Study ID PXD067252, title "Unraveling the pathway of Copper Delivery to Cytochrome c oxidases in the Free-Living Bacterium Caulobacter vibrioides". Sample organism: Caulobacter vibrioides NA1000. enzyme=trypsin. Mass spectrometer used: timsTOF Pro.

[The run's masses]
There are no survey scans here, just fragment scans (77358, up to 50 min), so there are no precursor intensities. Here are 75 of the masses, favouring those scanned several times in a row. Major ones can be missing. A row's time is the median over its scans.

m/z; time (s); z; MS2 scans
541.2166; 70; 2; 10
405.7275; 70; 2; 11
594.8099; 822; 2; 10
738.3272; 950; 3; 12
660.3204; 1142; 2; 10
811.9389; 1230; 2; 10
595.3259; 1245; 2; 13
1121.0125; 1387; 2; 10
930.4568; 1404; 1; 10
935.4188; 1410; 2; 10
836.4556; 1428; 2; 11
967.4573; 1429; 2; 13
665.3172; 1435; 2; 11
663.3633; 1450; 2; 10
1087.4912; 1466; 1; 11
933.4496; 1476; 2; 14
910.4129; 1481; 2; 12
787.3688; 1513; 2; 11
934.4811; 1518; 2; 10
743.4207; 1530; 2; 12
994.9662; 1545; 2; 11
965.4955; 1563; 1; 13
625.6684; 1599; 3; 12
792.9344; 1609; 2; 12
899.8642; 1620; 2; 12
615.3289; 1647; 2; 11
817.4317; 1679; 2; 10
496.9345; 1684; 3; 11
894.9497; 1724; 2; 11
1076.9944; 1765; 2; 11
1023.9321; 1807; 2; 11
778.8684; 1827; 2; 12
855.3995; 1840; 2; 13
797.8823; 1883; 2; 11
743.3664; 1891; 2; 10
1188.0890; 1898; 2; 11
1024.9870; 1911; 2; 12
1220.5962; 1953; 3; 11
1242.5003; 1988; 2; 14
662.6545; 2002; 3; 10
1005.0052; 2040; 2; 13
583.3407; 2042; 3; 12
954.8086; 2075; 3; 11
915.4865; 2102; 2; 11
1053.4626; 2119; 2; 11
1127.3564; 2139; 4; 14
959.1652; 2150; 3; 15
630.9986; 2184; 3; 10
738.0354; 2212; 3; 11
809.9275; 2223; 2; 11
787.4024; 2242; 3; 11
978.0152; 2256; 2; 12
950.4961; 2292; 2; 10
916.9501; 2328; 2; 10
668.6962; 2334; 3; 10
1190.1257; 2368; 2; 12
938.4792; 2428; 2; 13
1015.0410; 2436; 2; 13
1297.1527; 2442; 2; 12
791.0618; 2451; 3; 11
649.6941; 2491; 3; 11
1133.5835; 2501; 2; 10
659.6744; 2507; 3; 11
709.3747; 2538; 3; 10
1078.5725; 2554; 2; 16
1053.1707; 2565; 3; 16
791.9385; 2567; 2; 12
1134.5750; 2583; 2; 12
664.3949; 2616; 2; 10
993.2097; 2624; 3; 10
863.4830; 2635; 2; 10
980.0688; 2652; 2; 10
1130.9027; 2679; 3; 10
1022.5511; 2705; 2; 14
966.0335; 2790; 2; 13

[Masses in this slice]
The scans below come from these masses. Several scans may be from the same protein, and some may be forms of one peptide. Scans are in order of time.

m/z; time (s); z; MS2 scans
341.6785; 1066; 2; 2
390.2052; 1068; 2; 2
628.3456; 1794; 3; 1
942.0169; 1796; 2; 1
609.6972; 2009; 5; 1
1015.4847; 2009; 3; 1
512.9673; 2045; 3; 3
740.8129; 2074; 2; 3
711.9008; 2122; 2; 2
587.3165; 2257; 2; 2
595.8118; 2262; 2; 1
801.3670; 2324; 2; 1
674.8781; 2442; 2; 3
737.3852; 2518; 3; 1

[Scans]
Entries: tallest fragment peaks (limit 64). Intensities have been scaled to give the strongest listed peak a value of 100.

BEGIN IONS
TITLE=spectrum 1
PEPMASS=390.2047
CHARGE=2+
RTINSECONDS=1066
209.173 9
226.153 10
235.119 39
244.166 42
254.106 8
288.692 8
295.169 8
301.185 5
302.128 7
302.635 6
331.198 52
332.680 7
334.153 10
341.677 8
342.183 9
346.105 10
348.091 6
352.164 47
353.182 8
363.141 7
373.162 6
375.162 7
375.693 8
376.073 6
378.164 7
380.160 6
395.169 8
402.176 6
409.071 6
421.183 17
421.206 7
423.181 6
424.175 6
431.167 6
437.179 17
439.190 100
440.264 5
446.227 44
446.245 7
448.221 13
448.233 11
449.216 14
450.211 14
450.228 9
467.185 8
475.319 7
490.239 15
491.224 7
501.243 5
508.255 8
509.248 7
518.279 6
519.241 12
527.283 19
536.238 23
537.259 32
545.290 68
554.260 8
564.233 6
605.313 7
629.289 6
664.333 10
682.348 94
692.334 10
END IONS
Peak annotations: [(244.166, "y2+"), (439.190, "b5+"), (536.238, "b6+"), (664.333, "b7+"), (332.680, "b7++"), (226.153, "y2-H2O+"), (421.183, "b5-H2O+")]
Best hit: [Gln->pyro-Glu]-QQAAGPKP
Certainty: fair
From: a variant or close relative of Beta-lactamase, type II (CCNA_02223, A0A0H3C8I8), if the peptide is right

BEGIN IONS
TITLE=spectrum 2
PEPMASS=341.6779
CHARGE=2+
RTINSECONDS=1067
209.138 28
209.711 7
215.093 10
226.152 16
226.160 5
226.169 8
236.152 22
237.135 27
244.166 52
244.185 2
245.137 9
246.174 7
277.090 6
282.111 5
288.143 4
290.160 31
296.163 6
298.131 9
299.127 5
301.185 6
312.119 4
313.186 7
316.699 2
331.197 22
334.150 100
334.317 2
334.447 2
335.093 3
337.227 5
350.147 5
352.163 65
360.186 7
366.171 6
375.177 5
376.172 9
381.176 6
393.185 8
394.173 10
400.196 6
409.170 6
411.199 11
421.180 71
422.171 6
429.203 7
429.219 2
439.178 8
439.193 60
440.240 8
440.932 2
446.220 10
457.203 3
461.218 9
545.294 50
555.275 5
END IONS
Peak annotations: [(244.166, "y2+"), (301.185, "y3+"), (439.193, "b5+"), (421.180, "b5-H2O+"), (422.171, "b5-NH3+"), (411.199, "a5+")]
Best hit: [Gln->pyro-Glu]-QQAAGPK
Certainty: tentative
From: Beta-lactamase, type II (CCNA_02223, A0A0H3C8I8), if the peptide is right

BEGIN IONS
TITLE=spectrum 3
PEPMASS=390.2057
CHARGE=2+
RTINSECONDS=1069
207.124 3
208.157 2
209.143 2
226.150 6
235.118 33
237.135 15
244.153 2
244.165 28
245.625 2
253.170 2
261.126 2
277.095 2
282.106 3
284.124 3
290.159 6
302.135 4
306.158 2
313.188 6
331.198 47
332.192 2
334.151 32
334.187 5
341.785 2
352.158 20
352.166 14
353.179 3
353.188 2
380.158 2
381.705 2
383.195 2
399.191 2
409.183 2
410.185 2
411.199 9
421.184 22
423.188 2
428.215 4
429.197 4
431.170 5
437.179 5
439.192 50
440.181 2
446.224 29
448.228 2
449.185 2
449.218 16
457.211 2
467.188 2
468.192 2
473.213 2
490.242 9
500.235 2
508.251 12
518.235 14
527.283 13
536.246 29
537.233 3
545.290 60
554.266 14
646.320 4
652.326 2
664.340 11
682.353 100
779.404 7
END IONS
Peak annotations: [(244.165, "y2+"), (439.192, "b5+"), (536.246, "b6+"), (664.340, "b7+"), (421.184, "b5-H2O+"), (518.235, "b6-H2O+"), (646.320, "b7-H2O+"), (411.199, "a5+"), (508.251, "a6+"), (779.404, "precursor+")]
Best hit: [Gln->pyro-Glu]-QQAAGPKP
Certainty: fair
From: a variant or close relative of Beta-lactamase, type II (CCNA_02223, A0A0H3C8I8), if the peptide is right

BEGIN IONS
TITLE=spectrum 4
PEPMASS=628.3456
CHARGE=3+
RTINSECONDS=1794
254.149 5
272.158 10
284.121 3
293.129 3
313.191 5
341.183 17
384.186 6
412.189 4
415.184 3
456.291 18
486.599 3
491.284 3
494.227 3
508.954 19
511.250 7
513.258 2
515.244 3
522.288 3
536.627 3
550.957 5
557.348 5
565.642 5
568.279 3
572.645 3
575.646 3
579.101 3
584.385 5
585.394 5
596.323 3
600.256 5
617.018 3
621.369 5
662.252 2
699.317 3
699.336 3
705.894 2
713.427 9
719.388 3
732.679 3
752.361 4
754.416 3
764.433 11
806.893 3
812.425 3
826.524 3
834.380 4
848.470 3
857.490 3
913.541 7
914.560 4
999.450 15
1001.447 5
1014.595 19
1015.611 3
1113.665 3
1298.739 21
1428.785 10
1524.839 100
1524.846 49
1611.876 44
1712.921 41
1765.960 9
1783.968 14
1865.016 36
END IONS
Peak annotations: [(456.291, "y4+"), (584.385, "y5+"), (713.427, "y6+"), (826.524, "y7+"), (913.541, "y8+"), (1014.595, "y9+"), (1113.665, "y10+"), (621.369, "y11++"), (1298.739, "y12+"), (1524.839, "y14+"), (1611.876, "y15+"), (1712.921, "y16+"), (1783.968, "y17+"), (272.158, "b3+"), (705.894, "y13-NH3++"), (754.416, "y14-NH3++"), (1765.960, "y17-H2O+"), (254.149, "b3-H2O+"), (341.183, "b4-H2O+"), (752.361, "b8-H2O+"), (415.184, "internal TSPE"), (511.250, "internal PEGQV")]
Best hit: VATSPEGQVTSIEKPLAR
Certainty: firm
From: Uncharacterized protein (CCNA_00478, A0A0H3C6Y3)

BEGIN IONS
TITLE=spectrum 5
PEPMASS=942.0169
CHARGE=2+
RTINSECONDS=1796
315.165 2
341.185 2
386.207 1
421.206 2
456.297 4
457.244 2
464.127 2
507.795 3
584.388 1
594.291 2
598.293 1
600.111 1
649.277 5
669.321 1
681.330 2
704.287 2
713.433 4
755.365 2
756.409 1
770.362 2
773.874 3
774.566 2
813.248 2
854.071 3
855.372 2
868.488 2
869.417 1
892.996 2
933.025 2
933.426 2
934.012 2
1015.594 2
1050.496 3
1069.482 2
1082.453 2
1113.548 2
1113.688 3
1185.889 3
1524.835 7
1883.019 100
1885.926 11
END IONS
The same neutral mass as scan 4, at another charge and at about the same time. Shared peaks include scan 4's y4+, y5+, y6+ and y14+.
Peak annotations: [(456.297, "y4+"), (584.388, "y5+"), (713.433, "y6+"), (507.795, "y9++"), (1524.835, "y14+"), (770.362, "b8+"), (341.185, "b4-H2O+"), (933.025, "precursor-H2O++"), (1883.019, "precursor+")]
Best hit: VATSPEGQVTSIEKPLAR
Certainty: good
From: Uncharacterized protein (CCNA_00478, A0A0H3C6Y3)

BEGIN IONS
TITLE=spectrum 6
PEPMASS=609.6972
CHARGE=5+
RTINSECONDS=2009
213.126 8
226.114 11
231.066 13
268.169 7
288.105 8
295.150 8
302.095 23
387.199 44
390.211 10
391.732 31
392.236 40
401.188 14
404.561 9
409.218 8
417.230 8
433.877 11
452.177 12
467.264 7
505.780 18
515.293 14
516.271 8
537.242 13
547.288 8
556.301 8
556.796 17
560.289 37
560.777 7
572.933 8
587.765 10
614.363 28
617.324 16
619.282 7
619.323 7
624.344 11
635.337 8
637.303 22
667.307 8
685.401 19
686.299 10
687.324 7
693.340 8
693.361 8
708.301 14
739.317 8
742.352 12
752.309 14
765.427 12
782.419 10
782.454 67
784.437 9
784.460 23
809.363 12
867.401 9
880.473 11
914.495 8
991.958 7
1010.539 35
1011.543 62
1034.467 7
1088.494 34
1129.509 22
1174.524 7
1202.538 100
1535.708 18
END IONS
Peak annotations: [(387.199, "y3+"), (515.293, "y4+"), (614.363, "y5+"), (685.401, "y6+"), (782.454, "y7+"), (391.732, "y7++"), (1010.539, "y9+"), (505.780, "y9++"), (556.301, "y10++"), (693.361, "y19+++"), (231.066, "b2+"), (302.095, "b3+"), (752.309, "b15++"), (765.427, "y7-NH3+"), (547.288, "y10-H2O++"), (452.177, "b5-H2O+"), (686.299, "b14-H2O++"), (401.188, "internal PAMT")]
Best hit: DDAPAMTAGHHIGDNIYGPTPMPAVKPDR
Certainty: good
From: Beta-lactamase, type II (CCNA_02223, A0A0H3C8I8)

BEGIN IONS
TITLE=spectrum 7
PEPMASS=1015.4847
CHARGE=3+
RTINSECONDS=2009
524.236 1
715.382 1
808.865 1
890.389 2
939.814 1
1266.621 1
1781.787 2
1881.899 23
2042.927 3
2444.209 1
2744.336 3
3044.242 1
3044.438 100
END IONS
Peak annotations: [(2444.209, "y23+"), (808.865, "b16++"), (890.389, "b17++"), (3044.438, "precursor+")]
Best hit: DDAPAMTAGHHIGDNIYGPTPMPAVKPDR
Certainty: tentative
From: Beta-lactamase, type II (CCNA_02223, A0A0H3C8I8), if the peptide is right

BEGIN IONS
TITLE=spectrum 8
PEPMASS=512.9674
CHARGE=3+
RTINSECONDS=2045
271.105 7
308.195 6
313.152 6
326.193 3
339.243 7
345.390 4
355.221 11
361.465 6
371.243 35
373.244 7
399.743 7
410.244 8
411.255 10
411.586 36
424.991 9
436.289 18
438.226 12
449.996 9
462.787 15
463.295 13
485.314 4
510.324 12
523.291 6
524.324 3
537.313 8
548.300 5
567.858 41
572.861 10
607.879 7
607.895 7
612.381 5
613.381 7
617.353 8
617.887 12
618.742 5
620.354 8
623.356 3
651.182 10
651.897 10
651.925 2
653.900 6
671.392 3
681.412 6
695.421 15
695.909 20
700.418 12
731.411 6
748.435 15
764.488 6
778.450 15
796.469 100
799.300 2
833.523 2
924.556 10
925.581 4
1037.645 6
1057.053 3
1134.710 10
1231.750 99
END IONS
Peak annotations: [(371.243, "y3+"), (612.381, "y5+"), (796.469, "y7+"), (924.556, "y8+"), (462.787, "y8++"), (1037.645, "y9+"), (1134.710, "y10+"), (567.858, "y10++"), (1231.750, "y11+"), (411.255, "y11+++"), (651.897, "y12++"), (695.421, "y13++"), (681.412, "y6-H2O+"), (778.450, "y7-H2O+"), (510.324, "y9-H2O++"), (623.356, "b12-H2O++"), (308.195, "internal PPL"), (313.152, "internal PSQ"), (339.243, "internal PLK"), (523.291, "internal PSQIP")]
Best hit: FSAPPLKPSQIPVR
Certainty: firm
From: Uncharacterized protein (CCNA_00923, A0A0H3C4Y4)

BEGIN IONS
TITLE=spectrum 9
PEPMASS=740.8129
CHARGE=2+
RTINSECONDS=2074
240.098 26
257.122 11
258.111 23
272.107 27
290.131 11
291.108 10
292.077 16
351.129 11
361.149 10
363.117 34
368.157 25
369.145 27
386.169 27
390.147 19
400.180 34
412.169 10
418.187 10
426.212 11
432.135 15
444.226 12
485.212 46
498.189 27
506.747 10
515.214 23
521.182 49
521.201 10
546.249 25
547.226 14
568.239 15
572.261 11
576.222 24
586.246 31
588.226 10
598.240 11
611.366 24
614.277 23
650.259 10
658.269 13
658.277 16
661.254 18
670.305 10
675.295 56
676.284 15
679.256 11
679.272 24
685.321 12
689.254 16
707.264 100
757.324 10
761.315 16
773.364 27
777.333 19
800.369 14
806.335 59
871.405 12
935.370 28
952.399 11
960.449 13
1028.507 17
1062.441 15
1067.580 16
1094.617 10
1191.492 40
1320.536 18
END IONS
Peak annotations: [(290.131, "y3+"), (418.187, "y4+"), (546.249, "y5+"), (675.295, "y6+"), (960.449, "y8+"), (292.077, "b2+"), (363.117, "b3+"), (521.182, "b5+"), (707.264, "b6+"), (806.335, "b7+"), (935.370, "b8+"), (1191.492, "b10+"), (1320.536, "b11+"), (400.180, "y4-H2O+"), (658.269, "y6-NH3+"), (757.324, "y7-NH3+"), (432.135, "b4-H2O+"), (689.254, "b6-H2O+"), (679.272, "a6+"), (240.098, "internal EQ-H2O"), (257.122, "internal QQ"), (258.111, "internal EQ"), (368.157, "internal EQQ-H2O"), (386.169, "internal EQQ"), (390.147, "internal C[Carbamidomethyl]ASA"), (444.226, "internal SAWV")]
Best hit: MC[Carbamidomethyl]ASAWVEQQEAA
Certainty: firm
From: Glycine--tRNA ligase alpha subunit (glyQ, B8H516)

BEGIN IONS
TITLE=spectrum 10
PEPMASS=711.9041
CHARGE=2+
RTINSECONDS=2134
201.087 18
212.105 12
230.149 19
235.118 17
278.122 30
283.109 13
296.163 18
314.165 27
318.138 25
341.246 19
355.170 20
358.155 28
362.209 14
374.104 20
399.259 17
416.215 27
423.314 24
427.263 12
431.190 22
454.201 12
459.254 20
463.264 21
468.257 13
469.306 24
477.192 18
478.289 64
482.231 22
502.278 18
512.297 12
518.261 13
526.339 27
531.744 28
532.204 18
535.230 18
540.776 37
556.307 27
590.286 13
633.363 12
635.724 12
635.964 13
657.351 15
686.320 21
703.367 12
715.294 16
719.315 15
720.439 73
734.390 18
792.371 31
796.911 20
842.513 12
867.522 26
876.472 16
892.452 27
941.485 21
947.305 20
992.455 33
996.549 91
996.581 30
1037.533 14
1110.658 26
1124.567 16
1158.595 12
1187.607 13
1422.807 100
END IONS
Peak annotations: [(469.306, "y4+"), (526.339, "y5+"), (720.439, "y7+"), (867.522, "y8+"), (996.549, "y9+"), (201.087, "b2+"), (427.263, "b4+"), (556.307, "b5+"), (703.367, "b6+"), (296.163, "b3-H2O+"), (399.259, "a4+"), (1422.807, "precursor+")]
Best hit: EALIEFPPGPKPK
Certainty: firm
From: Uncharacterized protein (CCNA_00923, A0A0H3C4Y4)

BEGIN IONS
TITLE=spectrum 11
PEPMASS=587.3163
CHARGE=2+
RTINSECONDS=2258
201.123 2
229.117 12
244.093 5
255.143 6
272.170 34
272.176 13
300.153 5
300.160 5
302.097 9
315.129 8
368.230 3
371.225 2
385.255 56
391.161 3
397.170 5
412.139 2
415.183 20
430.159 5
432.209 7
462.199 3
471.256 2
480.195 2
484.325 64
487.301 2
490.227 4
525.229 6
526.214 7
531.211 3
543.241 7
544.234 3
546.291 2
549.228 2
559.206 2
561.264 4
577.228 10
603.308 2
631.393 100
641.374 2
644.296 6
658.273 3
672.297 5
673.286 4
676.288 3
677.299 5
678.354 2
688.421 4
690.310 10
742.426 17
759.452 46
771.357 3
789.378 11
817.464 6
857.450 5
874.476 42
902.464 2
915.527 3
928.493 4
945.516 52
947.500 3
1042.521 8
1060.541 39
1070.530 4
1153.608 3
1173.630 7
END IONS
Peak annotations: [(272.170, "y2+"), (385.255, "y3+"), (484.325, "y4+"), (631.393, "y5+"), (759.452, "y6+"), (874.476, "y7+"), (945.516, "y8+"), (1060.541, "y9+"), (229.117, "b2+"), (300.153, "b3+"), (415.183, "b4+"), (543.241, "b5+"), (690.310, "b6+"), (789.378, "b7+"), (902.464, "b8+"), (255.143, "y2-NH3+"), (368.230, "y3-NH3+"), (742.426, "y6-NH3+"), (857.450, "y7-NH3+"), (928.493, "y8-NH3+"), (397.170, "b4-H2O+"), (525.229, "b5-H2O+"), (526.214, "b5-NH3+"), (672.297, "b6-H2O+"), (673.286, "b6-NH3+"), (201.123, "a2+"), (1173.630, "precursor+"), (244.093, "internal DQ"), (302.097, "internal DAD"), (315.129, "internal ADQ"), (391.161, "internal DQF"), (430.159, "internal DADQ"), (462.199, "internal ADQF"), (490.227, "internal DQFV")]
Best hit: LDADQFVLPR
Certainty: firm
From: Beta/gamma crystallin family protein (CCNA_01076, A0A0H3C6F3)

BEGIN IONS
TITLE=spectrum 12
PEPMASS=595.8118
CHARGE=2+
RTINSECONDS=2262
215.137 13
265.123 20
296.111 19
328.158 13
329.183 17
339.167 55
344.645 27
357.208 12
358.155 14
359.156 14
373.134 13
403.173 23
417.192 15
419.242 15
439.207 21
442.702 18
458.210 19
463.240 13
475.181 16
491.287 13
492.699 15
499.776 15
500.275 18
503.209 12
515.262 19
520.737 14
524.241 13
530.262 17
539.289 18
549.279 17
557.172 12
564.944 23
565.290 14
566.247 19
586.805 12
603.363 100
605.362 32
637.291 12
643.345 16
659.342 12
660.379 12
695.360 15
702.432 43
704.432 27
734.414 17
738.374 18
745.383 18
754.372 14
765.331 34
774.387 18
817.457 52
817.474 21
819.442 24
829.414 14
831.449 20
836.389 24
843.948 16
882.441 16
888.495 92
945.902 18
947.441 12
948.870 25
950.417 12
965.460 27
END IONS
Peak annotations: [(419.242, "y3+"), (603.363, "y5+"), (702.432, "y6+"), (817.457, "y7+"), (888.495, "y8+"), (499.776, "y9-H2O++"), (754.372, "b8-H2O+"), (586.805, "precursor-H2O++"), (500.275, "y9-H2O++ iso1")]
Best hit: SSQADVIAMLR
Certainty: firm
From: Uncharacterized protein (CCNA_00478, A0A0H3C6Y3)

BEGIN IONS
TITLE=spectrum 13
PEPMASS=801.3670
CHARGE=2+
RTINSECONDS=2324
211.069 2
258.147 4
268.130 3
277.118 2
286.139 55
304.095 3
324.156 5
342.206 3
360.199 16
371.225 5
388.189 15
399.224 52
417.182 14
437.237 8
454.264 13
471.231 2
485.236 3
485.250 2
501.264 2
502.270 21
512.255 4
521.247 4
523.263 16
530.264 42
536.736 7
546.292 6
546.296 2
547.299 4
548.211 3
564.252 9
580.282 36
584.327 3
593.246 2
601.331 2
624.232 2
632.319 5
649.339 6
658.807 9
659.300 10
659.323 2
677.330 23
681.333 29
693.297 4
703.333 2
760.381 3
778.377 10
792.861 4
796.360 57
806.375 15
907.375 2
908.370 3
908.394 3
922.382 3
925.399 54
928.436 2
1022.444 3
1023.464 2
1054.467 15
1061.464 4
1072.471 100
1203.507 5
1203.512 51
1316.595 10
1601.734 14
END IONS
Peak annotations: [(360.199, "y3+"), (523.263, "y4+"), (580.282, "y5+"), (681.333, "y6+"), (796.360, "y7+"), (925.399, "y8+"), (1072.471, "y9+"), (536.736, "y9++"), (1203.512, "y10+"), (1316.595, "y11+"), (658.807, "y11++"), (286.139, "b3+"), (399.224, "b4+"), (530.264, "b5+"), (677.330, "b6+"), (806.375, "b7+"), (1022.444, "b9+"), (908.370, "y8-NH3+"), (1054.467, "y9-H2O+"), (268.130, "b3-H2O+"), (512.255, "b5-H2O+"), (659.323, "b6-H2O+"), (1061.464, "b10-H2O+"), (258.147, "a3+"), (502.270, "a5+"), (649.339, "a6+"), (778.377, "a7+"), (792.861, "precursor-NH3++"), (1601.734, "precursor+"), (277.118, "internal FE")]
Best hit: GDILMFEDTGYQGR
Certainty: firm
From: Beta/gamma crystallin family protein (CCNA_01076, A0A0H3C6F3)

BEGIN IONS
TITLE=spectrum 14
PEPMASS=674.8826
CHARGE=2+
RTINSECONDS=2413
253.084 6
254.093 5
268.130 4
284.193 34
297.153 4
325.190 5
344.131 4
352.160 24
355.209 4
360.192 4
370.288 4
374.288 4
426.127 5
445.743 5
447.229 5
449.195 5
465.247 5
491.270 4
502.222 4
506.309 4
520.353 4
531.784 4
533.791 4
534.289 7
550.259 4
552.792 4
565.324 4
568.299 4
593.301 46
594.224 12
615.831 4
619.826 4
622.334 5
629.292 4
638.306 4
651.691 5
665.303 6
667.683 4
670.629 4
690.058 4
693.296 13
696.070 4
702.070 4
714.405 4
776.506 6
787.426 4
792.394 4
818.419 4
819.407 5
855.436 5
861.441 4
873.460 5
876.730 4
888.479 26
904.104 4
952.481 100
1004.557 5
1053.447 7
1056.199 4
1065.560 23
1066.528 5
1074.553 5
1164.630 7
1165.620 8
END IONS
Peak annotations: [(506.309, "y4+"), (855.436, "y7+"), (952.481, "y8+"), (1065.560, "y9+"), (1164.630, "y10+"), (284.193, "b3+"), (888.479, "y8-CH4SO+"), (360.192, "internal M[Oxidation]VL"), (594.224, "internal PAYDM[Oxidation]")]
Best hit: ALVLPAYDM[Oxidation]VLK
Certainty: good
From: Glycine--tRNA ligase alpha subunit (glyQ, B8H516)

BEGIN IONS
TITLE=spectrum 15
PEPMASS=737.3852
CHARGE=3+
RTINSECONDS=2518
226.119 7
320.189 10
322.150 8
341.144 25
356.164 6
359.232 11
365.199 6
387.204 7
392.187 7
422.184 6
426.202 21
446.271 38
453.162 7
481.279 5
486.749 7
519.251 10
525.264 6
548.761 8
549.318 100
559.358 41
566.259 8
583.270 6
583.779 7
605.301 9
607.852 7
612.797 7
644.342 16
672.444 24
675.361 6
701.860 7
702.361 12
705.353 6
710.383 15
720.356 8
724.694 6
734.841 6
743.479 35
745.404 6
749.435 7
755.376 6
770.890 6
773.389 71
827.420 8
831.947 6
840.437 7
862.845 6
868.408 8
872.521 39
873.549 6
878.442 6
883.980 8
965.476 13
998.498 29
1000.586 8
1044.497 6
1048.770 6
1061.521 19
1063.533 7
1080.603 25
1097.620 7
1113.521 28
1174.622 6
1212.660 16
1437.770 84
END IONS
Peak annotations: [(446.271, "y4+"), (559.358, "y5+"), (672.444, "y6+"), (743.479, "y7+"), (872.521, "y8+"), (1000.586, "y9+"), (1097.620, "y10+"), (549.318, "y10++"), (1212.660, "y11+"), (1437.770, "y13+"), (840.437, "y15++"), (644.342, "b5+"), (773.389, "b6+"), (387.204, "b6++"), (998.498, "b8+"), (1113.521, "b9+"), (1080.603, "y10-NH3+"), (710.383, "y13-H2O++"), (831.947, "y15-NH3++"), (755.376, "b6-H2O+"), (548.761, "b9-NH3++"), (226.119, "internal PQ"), (341.144, "internal PQD"), (426.202, "internal PQEA"), (566.259, "internal PQDPQ")]
Best hit: C[Carbamidomethyl]KELLEPQDPQEALLSALR
Certainty: firm
From: Uncharacterized protein (CCNA_00478, A0A0H3C6Y3)

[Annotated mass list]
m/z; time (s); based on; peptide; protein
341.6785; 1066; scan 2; [Gln->pyro-Glu]-QQAAGPK (uncertain); Beta-lactamase, type II (A0A0H3C8I8), if the peptide is right
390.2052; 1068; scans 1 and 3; [Gln->pyro-Glu]-QQAAGPKP (uncertain); a variant or close relative of Beta-lactamase, type II (A0A0H3C8I8), if the peptide is right
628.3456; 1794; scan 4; VATSPEGQVTSIEKPLAR; Uncharacterized protein (A0A0H3C6Y3)
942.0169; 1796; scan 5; VATSPEGQVTSIEKPLAR; Uncharacterized protein (A0A0H3C6Y3)
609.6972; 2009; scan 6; DDAPAMTAGHHIGDNIYGPTPMPAVKPDR; Beta-lactamase, type II (A0A0H3C8I8)
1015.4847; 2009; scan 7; DDAPAMTAGHHIGDNIYGPTPMPAVKPDR (uncertain); Beta-lactamase, type II (A0A0H3C8I8), if the peptide is right
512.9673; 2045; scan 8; FSAPPLKPSQIPVR; Uncharacterized protein (A0A0H3C4Y4)
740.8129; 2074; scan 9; MC[Carbamidomethyl]ASAWVEQQEAA; glyQ
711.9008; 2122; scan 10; EALIEFPPGPKPK; Uncharacterized protein (A0A0H3C4Y4)
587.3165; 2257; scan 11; LDADQFVLPR; Beta/gamma crystallin family protein (A0A0H3C6F3)
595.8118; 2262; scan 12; SSQADVIAMLR; Uncharacterized protein (A0A0H3C6Y3)
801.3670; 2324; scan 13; GDILMFEDTGYQGR; Beta/gamma crystallin family protein (A0A0H3C6F3)
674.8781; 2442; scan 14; ALVLPAYDM[Oxidation]VLK; glyQ
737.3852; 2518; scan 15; C[Carbamidomethyl]KELLEPQDPQEALLSALR; Uncharacterized protein (A0A0H3C6Y3)

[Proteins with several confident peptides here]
- Scans 4, 5, 12 and 15: 3 peptides of Uncharacterized protein (CCNA_00478, A0A0H3C6Y3). These scans cover residues 40-58, 148-165 and 199-209 of its 245 residues.
- Scans 8 and 10: 2 peptides of Uncharacterized protein (CCNA_00923, A0A0H3C4Y4). These scans cover residues 52-78 of its 110 residues.
- Scans 9 and 14: 2 peptides of Glycine--tRNA ligase alpha subunit (glyQ, B8H516). These scans cover residues 244-255 and 287-299 of its 299 residues.
- Scans 11 and 13: 2 peptides of Beta/gamma crystallin family protein (CCNA_01076, A0A0H3C6F3). These scans cover residues 123-136 and 181-190 of its 203 residues.